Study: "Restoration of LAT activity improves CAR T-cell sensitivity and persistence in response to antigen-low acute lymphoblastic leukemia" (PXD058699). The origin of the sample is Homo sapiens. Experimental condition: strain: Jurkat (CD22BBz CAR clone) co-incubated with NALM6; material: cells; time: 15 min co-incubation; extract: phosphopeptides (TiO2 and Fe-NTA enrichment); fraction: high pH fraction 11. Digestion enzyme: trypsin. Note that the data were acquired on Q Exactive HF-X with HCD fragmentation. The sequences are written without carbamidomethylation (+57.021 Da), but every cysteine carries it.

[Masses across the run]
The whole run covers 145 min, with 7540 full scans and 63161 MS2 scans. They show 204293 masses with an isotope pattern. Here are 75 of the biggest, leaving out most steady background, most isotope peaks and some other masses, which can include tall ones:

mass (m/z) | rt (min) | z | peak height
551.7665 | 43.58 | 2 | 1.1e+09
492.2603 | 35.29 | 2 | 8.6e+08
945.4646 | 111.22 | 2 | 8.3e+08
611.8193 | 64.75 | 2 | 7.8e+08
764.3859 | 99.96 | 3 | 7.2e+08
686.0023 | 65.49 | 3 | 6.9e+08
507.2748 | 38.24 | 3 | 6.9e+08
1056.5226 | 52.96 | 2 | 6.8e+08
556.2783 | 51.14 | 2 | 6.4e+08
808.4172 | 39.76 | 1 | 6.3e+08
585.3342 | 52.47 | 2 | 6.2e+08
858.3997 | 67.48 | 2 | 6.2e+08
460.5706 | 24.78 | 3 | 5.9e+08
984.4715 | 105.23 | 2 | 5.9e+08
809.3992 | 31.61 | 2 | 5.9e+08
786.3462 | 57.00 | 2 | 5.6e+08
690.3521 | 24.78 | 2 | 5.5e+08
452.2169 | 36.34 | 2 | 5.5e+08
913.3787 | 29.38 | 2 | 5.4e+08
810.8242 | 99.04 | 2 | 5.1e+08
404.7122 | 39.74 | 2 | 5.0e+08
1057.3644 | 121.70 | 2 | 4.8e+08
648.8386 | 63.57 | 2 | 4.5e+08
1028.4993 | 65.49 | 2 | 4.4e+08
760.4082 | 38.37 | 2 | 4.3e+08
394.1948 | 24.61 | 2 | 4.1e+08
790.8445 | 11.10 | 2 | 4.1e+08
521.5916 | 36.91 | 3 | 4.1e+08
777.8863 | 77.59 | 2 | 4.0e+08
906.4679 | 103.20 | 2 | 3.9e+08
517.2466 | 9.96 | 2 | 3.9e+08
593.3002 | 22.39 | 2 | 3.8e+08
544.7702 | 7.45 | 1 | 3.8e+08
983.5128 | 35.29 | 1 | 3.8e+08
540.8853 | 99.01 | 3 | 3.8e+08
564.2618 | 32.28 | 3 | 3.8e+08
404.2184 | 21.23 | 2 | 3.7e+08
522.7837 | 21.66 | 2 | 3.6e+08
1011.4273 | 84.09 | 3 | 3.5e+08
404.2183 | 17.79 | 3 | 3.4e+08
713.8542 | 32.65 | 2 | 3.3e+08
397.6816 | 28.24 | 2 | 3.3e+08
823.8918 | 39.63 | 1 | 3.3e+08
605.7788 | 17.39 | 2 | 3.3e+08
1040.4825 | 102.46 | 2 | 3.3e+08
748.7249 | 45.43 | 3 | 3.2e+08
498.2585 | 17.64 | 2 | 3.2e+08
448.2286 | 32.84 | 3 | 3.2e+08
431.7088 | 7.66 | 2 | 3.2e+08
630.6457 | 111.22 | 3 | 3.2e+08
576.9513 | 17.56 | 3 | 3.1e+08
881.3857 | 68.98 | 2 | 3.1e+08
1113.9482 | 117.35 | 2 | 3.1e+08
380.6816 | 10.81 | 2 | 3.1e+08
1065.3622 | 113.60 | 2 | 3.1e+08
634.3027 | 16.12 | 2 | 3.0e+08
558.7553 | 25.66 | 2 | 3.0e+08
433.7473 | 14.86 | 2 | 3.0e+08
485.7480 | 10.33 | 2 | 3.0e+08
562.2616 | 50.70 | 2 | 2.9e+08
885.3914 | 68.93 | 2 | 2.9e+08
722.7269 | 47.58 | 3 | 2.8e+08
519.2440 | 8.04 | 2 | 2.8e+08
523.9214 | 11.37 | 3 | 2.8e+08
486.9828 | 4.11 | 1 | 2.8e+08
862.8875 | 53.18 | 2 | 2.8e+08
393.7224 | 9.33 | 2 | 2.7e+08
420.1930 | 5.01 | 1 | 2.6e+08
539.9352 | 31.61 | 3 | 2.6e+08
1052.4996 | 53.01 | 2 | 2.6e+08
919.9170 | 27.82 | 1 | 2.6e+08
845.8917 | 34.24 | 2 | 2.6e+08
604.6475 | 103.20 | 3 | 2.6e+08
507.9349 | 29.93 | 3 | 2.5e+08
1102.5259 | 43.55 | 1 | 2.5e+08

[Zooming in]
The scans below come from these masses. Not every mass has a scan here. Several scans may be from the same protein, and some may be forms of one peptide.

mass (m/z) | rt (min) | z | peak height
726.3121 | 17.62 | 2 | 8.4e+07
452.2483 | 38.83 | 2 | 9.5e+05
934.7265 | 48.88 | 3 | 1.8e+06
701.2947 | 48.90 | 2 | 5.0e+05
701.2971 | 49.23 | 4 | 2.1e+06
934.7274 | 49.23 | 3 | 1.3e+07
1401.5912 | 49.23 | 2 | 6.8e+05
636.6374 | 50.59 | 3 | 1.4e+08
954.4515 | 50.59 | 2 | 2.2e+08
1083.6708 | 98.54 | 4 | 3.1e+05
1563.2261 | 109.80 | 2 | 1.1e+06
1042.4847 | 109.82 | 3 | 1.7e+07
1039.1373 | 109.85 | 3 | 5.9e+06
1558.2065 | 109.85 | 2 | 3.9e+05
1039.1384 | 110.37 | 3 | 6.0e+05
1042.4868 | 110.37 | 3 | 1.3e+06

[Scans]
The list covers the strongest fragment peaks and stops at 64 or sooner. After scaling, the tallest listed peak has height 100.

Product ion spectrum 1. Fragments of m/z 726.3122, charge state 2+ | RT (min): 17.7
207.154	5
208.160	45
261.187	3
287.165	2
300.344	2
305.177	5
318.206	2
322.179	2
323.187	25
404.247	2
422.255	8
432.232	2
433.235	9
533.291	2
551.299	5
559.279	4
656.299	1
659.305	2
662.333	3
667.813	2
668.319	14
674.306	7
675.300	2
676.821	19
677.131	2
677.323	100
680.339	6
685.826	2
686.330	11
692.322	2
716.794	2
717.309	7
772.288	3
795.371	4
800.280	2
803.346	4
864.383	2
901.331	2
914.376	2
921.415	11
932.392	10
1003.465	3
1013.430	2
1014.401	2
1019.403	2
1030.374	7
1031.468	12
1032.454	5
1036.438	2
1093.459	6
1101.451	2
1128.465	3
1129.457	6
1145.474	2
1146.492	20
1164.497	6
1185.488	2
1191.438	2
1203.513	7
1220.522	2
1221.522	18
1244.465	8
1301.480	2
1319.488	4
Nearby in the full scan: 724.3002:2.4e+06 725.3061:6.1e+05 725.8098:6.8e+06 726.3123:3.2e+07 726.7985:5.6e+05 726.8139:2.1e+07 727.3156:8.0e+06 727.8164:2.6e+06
Matched peaks: no ion series assigned
Putative peptide: unassigned

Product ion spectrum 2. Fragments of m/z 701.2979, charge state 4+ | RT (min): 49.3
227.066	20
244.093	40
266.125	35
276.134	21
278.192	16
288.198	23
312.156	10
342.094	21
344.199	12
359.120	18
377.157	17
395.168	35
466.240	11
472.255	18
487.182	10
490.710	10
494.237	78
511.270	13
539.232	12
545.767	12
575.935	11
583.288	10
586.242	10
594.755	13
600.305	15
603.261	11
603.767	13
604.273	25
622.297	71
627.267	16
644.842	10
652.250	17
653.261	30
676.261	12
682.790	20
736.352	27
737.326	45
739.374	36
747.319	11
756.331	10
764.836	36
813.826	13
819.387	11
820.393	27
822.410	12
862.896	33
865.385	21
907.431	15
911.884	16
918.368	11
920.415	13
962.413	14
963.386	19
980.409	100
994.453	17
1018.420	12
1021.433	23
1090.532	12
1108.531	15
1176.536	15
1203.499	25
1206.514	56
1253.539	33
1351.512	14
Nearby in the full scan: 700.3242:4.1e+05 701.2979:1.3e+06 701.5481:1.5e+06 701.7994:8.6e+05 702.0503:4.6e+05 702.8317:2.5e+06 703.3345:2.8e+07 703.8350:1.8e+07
Matched peaks: 244.093: internal-QD, 266.125: b2, 276.134: internal-FQ, 288.198: y2, 312.156: internal-DPV, 344.199: internal-PVF, 359.120: internal-DQD, 377.157: b3-H2O, 395.168: b3, 466.240: a4, 472.255: internal-PVFQ, 487.182: internal-QDQD, 490.710: b8²⁺, 494.237: b4, 539.232: b9²⁺, 600.305: y5-H3PO4, 622.297: b5, 627.267: y12-H3PO4²⁺, 676.261: y12²⁺, 737.326: b6, 764.836: y14-H3PO4²⁺, 813.826: y14²⁺, 820.393: y7-H3PO4, 862.896: y16-H3PO4²⁺, 865.385: b7, 907.431: y8-H3PO4, 911.884: y16²⁺, 918.368: y7, 920.415: y17-H3PO4²⁺, 963.386: b8-NH3, 980.409: b8, 994.453: y9-H3PO4, 1176.536: b10, 1253.539: y12-H3PO4, 1351.512: y12
Putative peptide: HQEVQDQDPVFQGSDSSGYQS(+79.97)DHK(+4.03)
P(correct): 0.99
Protein: DNA-directed RNA polymerase I subunit RPA43 (POLR1F, Q3B726)

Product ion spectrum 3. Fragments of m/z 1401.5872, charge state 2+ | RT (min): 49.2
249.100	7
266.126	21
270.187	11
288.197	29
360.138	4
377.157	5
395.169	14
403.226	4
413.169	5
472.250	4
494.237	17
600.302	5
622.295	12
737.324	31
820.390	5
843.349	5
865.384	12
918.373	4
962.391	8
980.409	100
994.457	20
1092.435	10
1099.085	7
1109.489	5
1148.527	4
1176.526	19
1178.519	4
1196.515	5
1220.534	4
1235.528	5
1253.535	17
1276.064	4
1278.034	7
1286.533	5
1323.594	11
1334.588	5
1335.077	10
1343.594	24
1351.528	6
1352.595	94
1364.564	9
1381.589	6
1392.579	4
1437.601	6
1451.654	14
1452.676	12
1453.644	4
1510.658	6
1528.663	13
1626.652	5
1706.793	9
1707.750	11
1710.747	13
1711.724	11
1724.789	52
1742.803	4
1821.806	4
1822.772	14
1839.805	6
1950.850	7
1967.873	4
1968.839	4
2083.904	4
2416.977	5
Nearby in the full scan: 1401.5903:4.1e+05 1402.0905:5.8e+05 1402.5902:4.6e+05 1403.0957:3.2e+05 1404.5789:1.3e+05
The same neutral mass as scan 2, in a different charge state and at about the same time. Recurring here: that scan's b5, b6, b7, b8, b10, y2, y7 and y12.
Matched peaks: 249.100: b2-NH3, 266.126: b2, 270.187: y2-H2O, 288.197: y2, 377.157: b3-H2O, 395.169: b3, 403.226: y3, 472.250: y4-H3PO4, 494.237: b4, 600.302: y5-H3PO4, 622.295: b5, 737.324: b6, 820.390: y7-H3PO4, 843.349: y6-H2O, 865.384: b7, 918.373: y7, 962.391: b8-H2O, 980.409: b8, 994.457: y9-H3PO4, 1092.435: y9, 1109.489: y10-H3PO4, 1176.526: b10, 1196.515: y11-H3PO4, 1253.535: y12-H3PO4, 1323.594: b11, 1351.528: y12, 1352.595: precursor-H3PO4²⁺, 1381.589: y13-H3PO4, 1392.579: precursor-H2O²⁺, 1451.654: b12, 1528.663: y14-H3PO4, 1626.652: y14, 1710.747: b15, 1724.789: y16-H3PO4, 1822.772: y16, 1839.805: y17-H3PO4, 1967.873: y18-H3PO4, 2416.977: b22-H3PO4
Putative peptide: HQEVQDQDPVFQGSDSSGYQS(+79.97)DHK(+4.03)
P(correct): 0.98
Protein: DNA-directed RNA polymerase I subunit RPA43 (POLR1F, Q3B726)

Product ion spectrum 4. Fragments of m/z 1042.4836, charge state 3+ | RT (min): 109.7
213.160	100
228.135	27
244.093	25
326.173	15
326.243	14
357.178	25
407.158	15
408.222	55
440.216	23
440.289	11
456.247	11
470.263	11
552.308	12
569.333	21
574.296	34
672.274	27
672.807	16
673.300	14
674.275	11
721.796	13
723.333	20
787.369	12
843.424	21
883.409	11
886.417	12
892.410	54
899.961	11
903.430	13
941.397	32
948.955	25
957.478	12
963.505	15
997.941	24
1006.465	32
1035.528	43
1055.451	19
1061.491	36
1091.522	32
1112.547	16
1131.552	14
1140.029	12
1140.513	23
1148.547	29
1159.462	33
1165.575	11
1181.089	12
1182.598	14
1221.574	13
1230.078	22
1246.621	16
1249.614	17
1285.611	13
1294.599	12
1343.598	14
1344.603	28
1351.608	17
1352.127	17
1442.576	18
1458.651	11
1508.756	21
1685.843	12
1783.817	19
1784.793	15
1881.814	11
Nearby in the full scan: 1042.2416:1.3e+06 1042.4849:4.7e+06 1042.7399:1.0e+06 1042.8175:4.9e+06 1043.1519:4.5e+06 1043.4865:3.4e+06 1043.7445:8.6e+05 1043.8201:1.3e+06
Matched peaks: 213.160: b2, 228.135: internal-LN, 244.093: internal-NE, 326.173: internal-DLP, 326.243: b3, 357.178: internal-LNE, 407.158: internal-NEY, 408.222: y3, 440.216: internal-PVEN, 440.289: b4, 470.263: internal-LLNE, 552.308: b5-NH3, 569.333: b5, 574.296: y5-H3PO4, 672.274: y5, 672.807: y12-H3PO4²⁺, 721.796: y12²⁺, 886.417: b8-NH3, 892.410: y16-H3PO4²⁺, 903.430: y7-H3PO4, 941.397: y16²⁺, 948.955: y17-H3PO4²⁺, 997.941: y17²⁺, 1006.465: y18-H3PO4²⁺, 1055.451: y18²⁺, 1061.491: y9-H3PO4, 1091.522: y20-H3PO4²⁺, 1131.552: b10, 1140.513: y20²⁺, 1148.547: y21-H3PO4²⁺, 1159.462: y9, 1230.078: y22-H3PO4²⁺, 1294.599: y23-H3PO4²⁺, 1343.598: y23²⁺, 1344.603: y12-H3PO4, 1351.608: y24-H3PO4²⁺, 1442.576: y12, 1458.651: y13-H3PO4, 1783.817: y16-H3PO4, 1881.814: y16
Putative peptide: VLLNEYNGIDLPVENPADGTR(+6.02)S(+79.97)PS(+79.97)PCK(+4.03)
P(correct): 0.90
Next best: VLLNEYNGIDLPVENPADGT(+79.97)R(+6.02)SPS(+79.97)PCK(+4.03) (0.05)
The site of the modification is ambiguous.
Protein: PR domain zinc finger protein 2 (PRDM2, Q13029)

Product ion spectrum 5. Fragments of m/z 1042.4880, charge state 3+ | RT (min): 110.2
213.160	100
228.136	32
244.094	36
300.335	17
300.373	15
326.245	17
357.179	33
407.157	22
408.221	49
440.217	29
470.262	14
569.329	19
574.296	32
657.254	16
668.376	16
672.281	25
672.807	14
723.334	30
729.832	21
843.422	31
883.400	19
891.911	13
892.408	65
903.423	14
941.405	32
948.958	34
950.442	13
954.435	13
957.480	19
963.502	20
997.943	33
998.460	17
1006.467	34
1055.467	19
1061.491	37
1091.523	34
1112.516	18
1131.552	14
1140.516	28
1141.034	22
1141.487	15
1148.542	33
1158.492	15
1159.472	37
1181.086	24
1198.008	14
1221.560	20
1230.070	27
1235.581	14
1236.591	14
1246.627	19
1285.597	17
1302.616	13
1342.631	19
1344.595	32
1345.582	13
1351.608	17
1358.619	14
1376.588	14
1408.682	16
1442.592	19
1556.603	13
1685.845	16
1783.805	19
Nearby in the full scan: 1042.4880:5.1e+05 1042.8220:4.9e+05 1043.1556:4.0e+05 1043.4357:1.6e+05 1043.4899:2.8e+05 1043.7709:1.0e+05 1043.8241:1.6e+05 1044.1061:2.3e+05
The same precursor as scan 4. Recurring here: that scan's y3, y5, y9, y12, y16²⁺, y17²⁺, y18²⁺ and y20²⁺.
Matched peaks: 213.160: b2, 228.136: internal-LN, 244.094: internal-NE, 326.245: b3, 357.179: internal-LNE, 407.157: internal-NEY, 408.221: y3, 440.217: internal-PVEN, 470.262: internal-LLNE, 569.329: b5, 574.296: y5-H3PO4, 672.281: y5, 672.807: y12-H3PO4²⁺, 729.832: y13-H3PO4²⁺, 892.408: y16-H3PO4²⁺, 903.423: y7-H3PO4, 941.405: y16²⁺, 948.958: y17-H3PO4²⁺, 997.943: y17²⁺, 1006.467: y18-H3PO4²⁺, 1055.467: y18²⁺, 1061.491: y9-H3PO4, 1091.523: y20-H3PO4²⁺, 1131.552: b10, 1140.516: y20²⁺, 1148.542: y21-H3PO4²⁺, 1159.472: y9, 1230.070: y22-H3PO4²⁺, 1344.595: y12-H3PO4, 1351.608: y24-H3PO4²⁺, 1442.592: y12, 1556.603: y13, 1783.805: y16-H3PO4
Putative peptide: VLLNEYNGIDLPVENPADGTR(+6.02)S(+79.97)PS(+79.97)PCK(+4.03)
P(correct): 0.95
Protein: PR domain zinc finger protein 2 (PRDM2, Q13029)

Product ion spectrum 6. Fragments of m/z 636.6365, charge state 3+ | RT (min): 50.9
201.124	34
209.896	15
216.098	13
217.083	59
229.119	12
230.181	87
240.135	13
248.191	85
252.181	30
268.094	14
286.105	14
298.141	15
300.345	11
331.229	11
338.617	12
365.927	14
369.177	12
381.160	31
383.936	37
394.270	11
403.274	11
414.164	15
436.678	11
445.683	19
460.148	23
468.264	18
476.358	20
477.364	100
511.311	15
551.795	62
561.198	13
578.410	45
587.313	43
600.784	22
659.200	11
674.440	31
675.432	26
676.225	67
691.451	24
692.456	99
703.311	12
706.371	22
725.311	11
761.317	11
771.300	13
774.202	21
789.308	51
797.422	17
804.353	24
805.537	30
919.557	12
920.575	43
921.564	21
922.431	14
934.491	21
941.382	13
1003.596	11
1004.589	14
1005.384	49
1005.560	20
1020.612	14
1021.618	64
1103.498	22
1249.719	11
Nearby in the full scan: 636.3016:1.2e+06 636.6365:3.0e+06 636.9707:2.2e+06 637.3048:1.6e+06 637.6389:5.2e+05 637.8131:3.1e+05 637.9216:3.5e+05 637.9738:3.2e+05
Matched peaks: 201.124: internal-DI-CO, 216.098: internal-NT, 217.083: b2, 229.119: internal-DI, 230.181: y2-H2O, 248.191: y2, 286.105: b3-H3PO4, 331.229: internal-TPK(+4.03), 394.270: y7-H2O²⁺, 403.274: y7²⁺, 414.164: b4-H3PO4, 477.364: y4, 511.311: y9²⁺, 561.198: b5-H3PO4, 578.410: y5, 674.440: y6-H2O, 675.432: y6-NH3, 676.225: b6-H3PO4, 692.456: y6, 774.202: b6, 789.308: b7-H3PO4, 797.422: y14-H3PO4²⁺, 805.537: y7, 920.575: y8, 1003.596: y9-H2O, 1004.589: y9-NH3, 1005.384: b9-H3PO4, 1021.618: y9, 1249.719: y11
Putative peptide: SES(+79.97)QM(+15.99)DITDINTPK(+4.03)PK(+4.03)
P(correct): 0.95
Next best: S(+79.97)ESQM(+15.99)DITDINTPK(+4.03)PK(+4.03) (0.05)
The site of the modification is ambiguous.
Protein: Neprilysin (MME, P08473)

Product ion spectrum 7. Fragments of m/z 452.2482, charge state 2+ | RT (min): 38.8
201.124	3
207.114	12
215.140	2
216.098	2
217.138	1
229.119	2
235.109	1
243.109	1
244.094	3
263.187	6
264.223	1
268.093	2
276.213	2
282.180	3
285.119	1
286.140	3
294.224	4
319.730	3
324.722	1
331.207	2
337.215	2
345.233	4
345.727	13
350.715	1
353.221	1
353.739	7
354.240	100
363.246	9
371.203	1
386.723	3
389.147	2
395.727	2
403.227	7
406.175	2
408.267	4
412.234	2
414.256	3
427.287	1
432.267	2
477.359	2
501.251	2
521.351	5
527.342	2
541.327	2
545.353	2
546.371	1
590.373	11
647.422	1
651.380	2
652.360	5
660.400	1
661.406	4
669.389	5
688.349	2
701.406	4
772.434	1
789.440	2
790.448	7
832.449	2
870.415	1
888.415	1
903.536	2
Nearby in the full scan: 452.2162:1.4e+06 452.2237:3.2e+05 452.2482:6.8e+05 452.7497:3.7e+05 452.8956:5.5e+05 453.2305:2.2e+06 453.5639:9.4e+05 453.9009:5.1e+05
Matched peaks: 207.114: a2, 235.109: b2, 264.223: y2, 427.287: y3, 541.327: y4, 652.360: y5-NH3, 669.389: y5, 832.449: y6
Putative peptide: AYQNYIK(+4.03)
P(correct): 0.90
Protein: Neprilysin (MME, P08473)

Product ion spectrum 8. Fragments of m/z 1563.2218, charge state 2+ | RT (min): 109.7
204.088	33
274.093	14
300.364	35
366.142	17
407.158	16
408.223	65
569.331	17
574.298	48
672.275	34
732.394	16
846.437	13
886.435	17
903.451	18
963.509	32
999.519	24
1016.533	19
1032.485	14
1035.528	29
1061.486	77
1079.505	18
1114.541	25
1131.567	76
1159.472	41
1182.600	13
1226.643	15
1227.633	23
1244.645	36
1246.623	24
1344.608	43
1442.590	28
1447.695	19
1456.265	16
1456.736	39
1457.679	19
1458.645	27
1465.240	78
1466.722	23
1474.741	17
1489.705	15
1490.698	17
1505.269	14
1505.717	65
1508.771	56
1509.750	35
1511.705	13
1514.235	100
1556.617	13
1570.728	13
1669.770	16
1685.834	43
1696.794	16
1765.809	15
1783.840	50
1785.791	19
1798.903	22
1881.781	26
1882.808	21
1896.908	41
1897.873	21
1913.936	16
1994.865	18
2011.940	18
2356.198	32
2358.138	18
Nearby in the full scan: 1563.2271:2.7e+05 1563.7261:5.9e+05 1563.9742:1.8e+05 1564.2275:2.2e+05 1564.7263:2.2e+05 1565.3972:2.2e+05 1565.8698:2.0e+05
Same neutral mass as scan 4, in a different charge state and at about the same time. Shared peaks include that scan's b5, b10, y3, y5, y9, y12 and y16.
Matched peaks: 407.158: internal-NEY, 408.223: y3, 569.331: b5, 574.298: y5-H3PO4, 672.275: y5, 732.394: b6, 846.437: b7, 886.435: b8-NH3, 903.451: b8, 999.519: b9-NH3, 1016.533: b9, 1061.486: y9-H3PO4, 1114.541: b10-NH3, 1131.567: b10, 1159.472: y9, 1226.643: b11-H2O, 1227.633: b11-NH3, 1244.645: b11, 1344.608: y12-H3PO4, 1442.590: y12, 1458.645: y13-H3PO4, 1514.235: precursor-H3PO4²⁺, 1556.617: y13, 1783.840: y16-H3PO4, 1881.781: y16, 1896.908: y17-H3PO4, 1994.865: y17, 2011.940: y18-H3PO4, 2356.198: b22-H3PO4
Putative peptide: VLLNEYNGIDLPVENPADGTR(+6.02)S(+79.97)PS(+79.97)PCK(+4.03)
P(correct): 0.90
Protein: PR domain zinc finger protein 2 (PRDM2, Q13029)

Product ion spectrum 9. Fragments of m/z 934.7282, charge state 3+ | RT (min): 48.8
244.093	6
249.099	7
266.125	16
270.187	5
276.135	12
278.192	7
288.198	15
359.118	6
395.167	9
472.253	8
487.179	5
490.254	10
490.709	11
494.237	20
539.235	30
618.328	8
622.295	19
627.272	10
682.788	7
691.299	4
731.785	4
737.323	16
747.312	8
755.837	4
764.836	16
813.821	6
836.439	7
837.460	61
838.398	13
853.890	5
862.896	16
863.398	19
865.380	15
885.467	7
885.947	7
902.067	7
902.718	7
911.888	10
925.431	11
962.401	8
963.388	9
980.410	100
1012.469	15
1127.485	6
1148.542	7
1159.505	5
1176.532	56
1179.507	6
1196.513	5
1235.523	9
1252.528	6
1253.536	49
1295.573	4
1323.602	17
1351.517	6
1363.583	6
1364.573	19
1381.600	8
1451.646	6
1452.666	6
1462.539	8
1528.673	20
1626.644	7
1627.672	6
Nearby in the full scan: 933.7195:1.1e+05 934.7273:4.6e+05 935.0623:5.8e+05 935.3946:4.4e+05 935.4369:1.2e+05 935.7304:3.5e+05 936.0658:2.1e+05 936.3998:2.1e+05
Same neutral mass as scan 2, at another charge and at about the same time. A modification may sit on another residue here, which would move the fragments between the two sites. Shared peaks include that scan's b8, b8²⁺, b9²⁺, b10, y2, y12, y14²⁺ and y16²⁺.
Matched peaks: 244.093: internal-QD, 249.099: b2-NH3, 266.125: b2, 270.187: y2-H2O, 276.135: internal-FQ, 288.198: y2, 359.118: internal-DQD, 395.167: b3, 472.253: y4-H2O, 487.179: internal-QDQD, 490.254: y4, 490.709: b8²⁺, 494.237: b4, 539.235: b9²⁺, 622.295: b5, 627.272: y12-H3PO4²⁺, 691.299: y13-H3PO4²⁺, 731.785: y13-NH3²⁺, 737.323: b6, 764.836: y14-H3PO4²⁺, 813.821: y14²⁺, 838.398: y7, 862.896: y16-H3PO4²⁺, 863.398: y16-H3PO4²⁺ 13C, 865.380: b7, 902.067: precursor-H3PO4³⁺, 911.888: y16²⁺, 925.431: y8, 962.401: b8-H2O, 963.388: b8-NH3, 980.410: b8, 1012.469: y9, 1127.485: y10, 1148.542: a10, 1159.505: b10-NH3, 1176.532: b10, 1196.513: y11-H3PO4, 1253.536: y12-H3PO4, 1323.602: b11, 1351.517: y12, 1381.600: y13-H3PO4, 1451.646: b12, 1462.539: y13-NH3, 1528.673: y14-H3PO4, 1626.644: y14
Putative peptide: HQEVQDQDPVFQGS(+79.97)DSSGYQSDHK(+4.03)
P(correct): 0.99
Protein: DNA-directed RNA polymerase I subunit RPA43 (POLR1F, Q3B726)

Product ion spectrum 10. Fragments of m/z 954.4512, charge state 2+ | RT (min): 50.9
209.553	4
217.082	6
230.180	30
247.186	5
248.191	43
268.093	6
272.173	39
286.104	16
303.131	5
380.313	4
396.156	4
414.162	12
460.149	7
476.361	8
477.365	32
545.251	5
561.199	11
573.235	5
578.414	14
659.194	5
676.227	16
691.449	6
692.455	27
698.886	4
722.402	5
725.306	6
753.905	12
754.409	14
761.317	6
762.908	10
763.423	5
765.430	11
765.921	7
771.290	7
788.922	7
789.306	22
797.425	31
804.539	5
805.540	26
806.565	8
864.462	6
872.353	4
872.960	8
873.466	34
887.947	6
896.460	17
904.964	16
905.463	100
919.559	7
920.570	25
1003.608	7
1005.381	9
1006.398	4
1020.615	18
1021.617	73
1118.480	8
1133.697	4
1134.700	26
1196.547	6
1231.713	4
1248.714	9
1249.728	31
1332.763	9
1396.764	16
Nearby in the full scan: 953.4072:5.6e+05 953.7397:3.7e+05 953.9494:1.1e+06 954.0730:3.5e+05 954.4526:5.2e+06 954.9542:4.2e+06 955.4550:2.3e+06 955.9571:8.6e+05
The same neutral mass as scan 6, at another charge and at about the same time. Recurring here: scan 6's y2, y4, y5, y6, y7, y8, y9 and y11.
Matched peaks: 217.082: b2, 230.180: y2-H2O, 248.191: y2, 286.104: b3-H3PO4, 380.313: y3, 414.162: b4-H3PO4, 477.365: y4, 561.199: b5-H3PO4, 578.414: y5, 676.227: b6-H3PO4, 692.455: y6, 698.886: y12²⁺, 753.905: y13-H2O²⁺, 754.409: y13-NH3²⁺, 762.908: y13²⁺, 789.306: b7-H3PO4, 797.425: y14-H3PO4²⁺, 805.540: y7, 905.463: precursor-H3PO4²⁺, 920.570: y8, 1003.608: y9-H2O, 1005.381: b9-H3PO4, 1021.617: y9, 1118.480: b10-H3PO4, 1134.700: y10, 1231.713: y11-H2O, 1249.728: y11, 1332.763: y12-CH4SO, 1396.764: y12
Putative peptide: SES(+79.97)QM(+15.99)DITDINTPK(+4.03)PK(+4.03)
P(correct): 0.99
Protein: Neprilysin (MME, P08473)

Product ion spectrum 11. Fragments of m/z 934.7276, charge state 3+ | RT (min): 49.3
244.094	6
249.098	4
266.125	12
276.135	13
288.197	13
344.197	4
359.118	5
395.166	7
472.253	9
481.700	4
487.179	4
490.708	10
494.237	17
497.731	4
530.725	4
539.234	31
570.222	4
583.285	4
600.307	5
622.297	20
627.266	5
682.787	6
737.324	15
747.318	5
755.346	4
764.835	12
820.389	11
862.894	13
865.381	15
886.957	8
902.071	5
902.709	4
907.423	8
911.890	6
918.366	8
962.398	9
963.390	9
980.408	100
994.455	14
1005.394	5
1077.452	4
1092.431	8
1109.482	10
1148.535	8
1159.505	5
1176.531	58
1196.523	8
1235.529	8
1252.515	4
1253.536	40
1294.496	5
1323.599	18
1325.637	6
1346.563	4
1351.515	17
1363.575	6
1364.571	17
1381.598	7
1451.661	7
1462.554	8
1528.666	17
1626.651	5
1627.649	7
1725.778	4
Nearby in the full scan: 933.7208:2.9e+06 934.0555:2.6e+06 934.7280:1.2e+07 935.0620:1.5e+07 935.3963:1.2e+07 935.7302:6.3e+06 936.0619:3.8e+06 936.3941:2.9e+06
The same neutral mass as scan 3, at another charge and at about the same time. Shared peaks include scan 3's b10, b11, b12, y2, y7, y9, y12 and y14.
Matched peaks: 244.094: internal-QD, 249.098: b2-NH3, 266.125: b2, 276.135: internal-FQ, 288.197: y2, 344.197: internal-PVF, 359.118: internal-DQD, 395.166: b3, 472.253: internal-PVFQ, 481.700: b8-H2O²⁺, 487.179: internal-QDQD, 490.708: b8²⁺, 494.237: b4, 497.731: y9-H3PO4²⁺, 530.725: b9-NH3²⁺, 539.234: b9²⁺, 570.222: y4, 600.307: y5-H3PO4, 622.297: b5, 627.266: y12-H3PO4²⁺, 737.324: b6, 764.835: y14-H3PO4²⁺, 820.389: y7-H3PO4, 862.894: y16-H3PO4²⁺, 865.381: b7, 902.071: precursor-H3PO4³⁺, 907.423: y8-H3PO4, 911.890: y16²⁺, 918.366: y7, 962.398: b8-H2O, 963.390: b8-NH3, 980.408: b8, 994.455: y9-H3PO4, 1005.394: y8, 1077.452: b9, 1092.431: y9, 1109.482: y10-H3PO4, 1148.535: a10, 1159.505: b10-NH3, 1176.531: b10, 1196.523: y11-H3PO4, 1253.536: y12-H3PO4, 1294.496: y11, 1323.599: b11, 1351.515: y12, 1381.598: y13-H3PO4, 1451.661: b12, 1462.554: y13-NH3, 1528.666: y14-H3PO4, 1626.651: y14, 1627.649: y14 13C
Putative peptide: HQEVQDQDPVFQGSDSSGYQS(+79.97)DHK(+4.03)
P(correct): 0.99
Protein: DNA-directed RNA polymerase I subunit RPA43 (POLR1F, Q3B726)

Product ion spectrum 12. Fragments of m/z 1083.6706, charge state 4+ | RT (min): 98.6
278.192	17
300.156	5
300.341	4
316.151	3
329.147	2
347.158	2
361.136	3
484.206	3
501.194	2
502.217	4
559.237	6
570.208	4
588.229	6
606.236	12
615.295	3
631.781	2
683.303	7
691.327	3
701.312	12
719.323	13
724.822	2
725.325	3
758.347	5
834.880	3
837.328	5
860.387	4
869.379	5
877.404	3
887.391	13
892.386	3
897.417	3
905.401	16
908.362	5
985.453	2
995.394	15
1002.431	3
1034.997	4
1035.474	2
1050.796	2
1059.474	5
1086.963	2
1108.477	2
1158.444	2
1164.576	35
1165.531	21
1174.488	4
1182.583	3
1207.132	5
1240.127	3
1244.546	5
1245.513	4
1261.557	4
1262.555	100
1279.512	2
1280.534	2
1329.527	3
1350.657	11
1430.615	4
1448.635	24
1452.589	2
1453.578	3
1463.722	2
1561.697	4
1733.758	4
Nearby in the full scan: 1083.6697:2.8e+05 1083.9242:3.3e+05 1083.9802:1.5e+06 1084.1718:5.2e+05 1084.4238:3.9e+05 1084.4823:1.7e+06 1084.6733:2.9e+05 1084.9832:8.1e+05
Matched peaks: 300.156: b3, 484.206: b5-H2O, 502.217: b5, 615.295: b6, 758.347: y6, 834.880: y14²⁺, 892.386: y15²⁺, 995.394: y17-H2O²⁺, 1059.474: y9, 1174.488: y10
Putative peptide: GELSDLGAEDGWTMDAEADHS(+79.97)GGS(+79.97)DR(+6.02)NSMDSVDSCCSLK(+4.03)
P(correct): 0.20
Next best: GELSDLGAEDGWT(+79.97)MDAEADHS(+79.97)GGSDR(+6.02)NSMDSVDSCCSLK(+4.03) (0.15); GELSDLGAEDGWT(+79.97)MDAEADHSGGS(+79.97)DR(+6.02)NSMDSVDSCCSLK(+4.03) (0.15); GELSDLGAEDGWTMDAEADHSGGS(+79.97)DR(+6.02)NS(+79.97)MDSVDSCCSLK(+4.03) (0.05)
The site of the modification is ambiguous.
Protein: A-kinase anchor protein 1, mitochondrial (AKAP1, Q92667), if the peptide is right

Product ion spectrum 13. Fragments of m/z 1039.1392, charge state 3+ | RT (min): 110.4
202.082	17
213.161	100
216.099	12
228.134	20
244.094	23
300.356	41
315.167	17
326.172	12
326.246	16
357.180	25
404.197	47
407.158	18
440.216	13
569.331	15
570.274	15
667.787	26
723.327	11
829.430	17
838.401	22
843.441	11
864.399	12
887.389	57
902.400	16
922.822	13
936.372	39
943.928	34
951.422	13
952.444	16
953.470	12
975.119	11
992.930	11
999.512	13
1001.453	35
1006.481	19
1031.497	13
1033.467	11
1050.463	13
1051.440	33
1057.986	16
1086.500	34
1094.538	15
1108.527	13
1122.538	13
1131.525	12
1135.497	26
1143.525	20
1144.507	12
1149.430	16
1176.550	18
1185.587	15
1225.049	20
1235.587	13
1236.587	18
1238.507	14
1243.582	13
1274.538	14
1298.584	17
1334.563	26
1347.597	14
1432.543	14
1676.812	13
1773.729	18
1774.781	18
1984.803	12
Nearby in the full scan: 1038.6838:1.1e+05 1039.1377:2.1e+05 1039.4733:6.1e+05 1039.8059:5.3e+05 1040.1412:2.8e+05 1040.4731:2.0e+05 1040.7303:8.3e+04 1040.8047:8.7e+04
Relative to scan 4, the neutral mass is about 10.03 Da lighter. The peaks in common include scan 4's b2, b3 and b5. Moved by the same mass, divided by the ion's charge: that scan's y9 to 1149.430, y12 to 1432.543, y16²⁺ to 936.372, y17²⁺ to 992.930, y20²⁺ to 1135.497.
Matched peaks: 213.161: b2, 216.099: internal-NE-CO, 228.134: internal-LN, 244.094: internal-NE, 326.172: internal-DLP, 326.246: b3, 357.180: internal-LNE, 404.197: y3, 407.158: internal-NEY, 440.216: internal-PVEN, 569.331: b5, 570.274: y5-H3PO4, 667.787: y12-H3PO4²⁺, 887.389: y16-H3PO4²⁺, 936.372: y16²⁺, 943.928: y17-H3PO4²⁺, 992.930: y17²⁺, 999.512: b9-NH3, 1001.453: y18-H3PO4²⁺, 1006.481: precursor-H3PO4³⁺, 1033.467: precursor-NH3³⁺, 1051.440: y9-H3PO4, 1057.986: y19-H3PO4²⁺, 1086.500: y20-H3PO4²⁺, 1135.497: y20²⁺, 1143.525: y21-H3PO4²⁺, 1149.430: y9, 1225.049: y22-H3PO4²⁺, 1334.563: y12-H3PO4, 1347.597: b24-H2O²⁺, 1432.543: y12, 1773.729: y16-H3PO4, 1984.803: y17
Putative peptide: VLLNEYNGIDLPVENPADGTRS(+79.97)PS(+79.97)PCK
P(correct): 0.90
Next best: VLLNEYNGIDLPVENPADGT(+79.97)RSPS(+79.97)PCK (0.05)
The site of the modification is ambiguous.
Protein: PR domain zinc finger protein 2 (PRDM2, Q13029)

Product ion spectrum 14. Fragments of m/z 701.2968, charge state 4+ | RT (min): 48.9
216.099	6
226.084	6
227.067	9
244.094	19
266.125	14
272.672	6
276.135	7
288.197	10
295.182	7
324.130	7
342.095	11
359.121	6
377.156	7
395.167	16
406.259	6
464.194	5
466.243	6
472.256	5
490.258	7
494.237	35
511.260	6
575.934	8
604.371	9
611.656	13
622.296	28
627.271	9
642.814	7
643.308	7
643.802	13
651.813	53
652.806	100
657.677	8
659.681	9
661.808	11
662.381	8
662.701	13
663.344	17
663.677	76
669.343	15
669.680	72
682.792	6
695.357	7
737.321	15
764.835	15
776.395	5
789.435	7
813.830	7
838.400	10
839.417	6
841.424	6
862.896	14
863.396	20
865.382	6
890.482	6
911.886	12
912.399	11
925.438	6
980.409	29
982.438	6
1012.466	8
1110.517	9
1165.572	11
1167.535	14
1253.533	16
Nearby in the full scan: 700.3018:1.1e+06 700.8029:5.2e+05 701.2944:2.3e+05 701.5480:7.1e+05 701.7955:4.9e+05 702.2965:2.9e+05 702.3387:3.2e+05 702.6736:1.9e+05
Same neutral mass as scan 3, at another charge and at about the same time. A modification may sit on another residue here, which would move the fragments between the two sites. Recurring here: that scan's b2, b3, b4, b5, b6, b7, b8 and y2.
Matched peaks: 266.125: b2, 288.197: y2, 359.121: internal-DQD, 377.156: b3-H2O, 395.167: b3, 466.243: a4, 472.256: internal-PVFQ, 490.258: y4, 494.237: b4, 622.296: b5, 627.271: y12-H3PO4²⁺, 737.321: b6, 764.835: y14-H3PO4²⁺, 813.830: y14²⁺, 838.400: y7, 862.896: y16-H3PO4²⁺, 863.396: y16-H3PO4²⁺ 13C, 865.382: b7, 911.886: y16²⁺, 925.438: y8, 980.409: b8, 1012.466: y9, 1253.533: y12-H3PO4
Putative peptide: HQEVQDQDPVFQGS(+79.97)DSSGYQSDHK(+4.03)
P(correct): 0.95
Protein: DNA-directed RNA polymerase I subunit RPA43 (POLR1F, Q3B726)

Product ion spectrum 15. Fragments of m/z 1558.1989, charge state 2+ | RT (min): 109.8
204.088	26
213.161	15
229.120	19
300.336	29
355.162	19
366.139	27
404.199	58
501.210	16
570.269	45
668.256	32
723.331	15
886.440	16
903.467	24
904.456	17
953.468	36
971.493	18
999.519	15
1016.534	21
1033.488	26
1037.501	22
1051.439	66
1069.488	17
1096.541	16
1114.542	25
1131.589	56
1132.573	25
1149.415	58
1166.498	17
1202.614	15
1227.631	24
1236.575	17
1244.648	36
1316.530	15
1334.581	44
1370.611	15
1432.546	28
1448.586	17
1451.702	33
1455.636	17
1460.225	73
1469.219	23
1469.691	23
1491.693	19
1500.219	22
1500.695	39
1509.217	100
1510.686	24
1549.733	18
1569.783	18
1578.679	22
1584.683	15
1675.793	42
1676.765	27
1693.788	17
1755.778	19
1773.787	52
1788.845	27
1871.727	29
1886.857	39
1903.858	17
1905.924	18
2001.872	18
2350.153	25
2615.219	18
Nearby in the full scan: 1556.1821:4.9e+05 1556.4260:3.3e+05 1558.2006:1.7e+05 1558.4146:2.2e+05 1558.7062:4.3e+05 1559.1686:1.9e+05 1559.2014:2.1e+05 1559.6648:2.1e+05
Same neutral mass as scan 13, in a different charge state. Shared peaks include that scan's b2, y3, y9 and y12.
Matched peaks: 213.161: b2, 229.120: internal-ID, 404.199: y3, 570.269: y5-H3PO4, 668.256: y5, 886.440: b8-NH3, 903.467: b8, 999.519: b9-NH3, 1016.534: b9, 1051.439: y9-H3PO4, 1114.542: b10-NH3, 1131.589: b10, 1132.573: b21-NH3²⁺, 1149.415: y9, 1227.631: b11-NH3, 1244.648: b11, 1334.581: y12-H3PO4, 1432.546: y12, 1448.586: y13-H3PO4, 1509.217: precursor-H3PO4²⁺, 1773.787: y16-H3PO4, 1871.727: y16, 1886.857: y17-H3PO4, 2001.872: y18-H3PO4, 2350.153: b22-H3PO4
Putative peptide: VLLNEYNGIDLPVENPADGTRS(+79.97)PS(+79.97)PCK
P(correct): 0.85
Protein: PR domain zinc finger protein 2 (PRDM2, Q13029)

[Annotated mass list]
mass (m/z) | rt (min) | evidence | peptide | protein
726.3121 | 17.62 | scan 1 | no label | -
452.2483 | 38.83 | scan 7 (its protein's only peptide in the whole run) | AYQNYIK(+4.03) | MME (rests on one peptide)
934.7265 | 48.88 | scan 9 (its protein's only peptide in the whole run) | HQEVQDQDPVFQGS(+79.97)DSSGYQSDHK(+4.03) | POLR1F (rests on one peptide)
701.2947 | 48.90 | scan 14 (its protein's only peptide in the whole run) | HQEVQDQDPVFQGS(+79.97)DSSGYQSDHK(+4.03) | POLR1F (rests on one peptide)
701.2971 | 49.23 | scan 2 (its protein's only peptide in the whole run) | HQEVQDQDPVFQGSDSSGYQS(+79.97)DHK(+4.03) | POLR1F (rests on one peptide)
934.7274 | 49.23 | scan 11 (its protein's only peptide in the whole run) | HQEVQDQDPVFQGSDSSGYQS(+79.97)DHK(+4.03) | POLR1F (rests on one peptide)
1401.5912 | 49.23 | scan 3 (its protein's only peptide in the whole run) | HQEVQDQDPVFQGSDSSGYQS(+79.97)DHK(+4.03) | POLR1F (rests on one peptide)
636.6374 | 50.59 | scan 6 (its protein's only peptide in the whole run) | SES(+79.97)QM(+15.99)DITDINTPK(+4.03)PK(+4.03) (site uncertain) | MME (rests on one peptide)
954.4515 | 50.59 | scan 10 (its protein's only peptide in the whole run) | SES(+79.97)QM(+15.99)DITDINTPK(+4.03)PK(+4.03) | MME (rests on one peptide)
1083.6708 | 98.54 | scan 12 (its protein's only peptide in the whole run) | GELSDLGAEDGWTMDAEADHS(+79.97)GGS(+79.97)DR(+6.02)NSMDSVDSCCSLK(+4.03) (only a guess) | AKAP1, if the peptide is right (rests on one peptide)
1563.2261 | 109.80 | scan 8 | VLLNEYNGIDLPVENPADGTR(+6.02)S(+79.97)PS(+79.97)PCK(+4.03) | PRDM2
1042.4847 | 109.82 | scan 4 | VLLNEYNGIDLPVENPADGTR(+6.02)S(+79.97)PS(+79.97)PCK(+4.03) (site uncertain) | PRDM2
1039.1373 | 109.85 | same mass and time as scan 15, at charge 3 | VLLNEYNGIDLPVENPADGTRS(+79.97)PS(+79.97)PCK | PRDM2
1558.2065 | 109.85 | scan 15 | VLLNEYNGIDLPVENPADGTRS(+79.97)PS(+79.97)PCK | PRDM2
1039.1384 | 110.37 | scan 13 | VLLNEYNGIDLPVENPADGTRS(+79.97)PS(+79.97)PCK (site uncertain) | PRDM2
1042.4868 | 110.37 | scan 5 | VLLNEYNGIDLPVENPADGTR(+6.02)S(+79.97)PS(+79.97)PCK(+4.03) | PRDM2

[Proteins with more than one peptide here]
- Scans 6, 7 and 10: 2 peptides of Neprilysin (MME, P08473). These scans cover residues 4-19 and 661-667 of its 750 residues.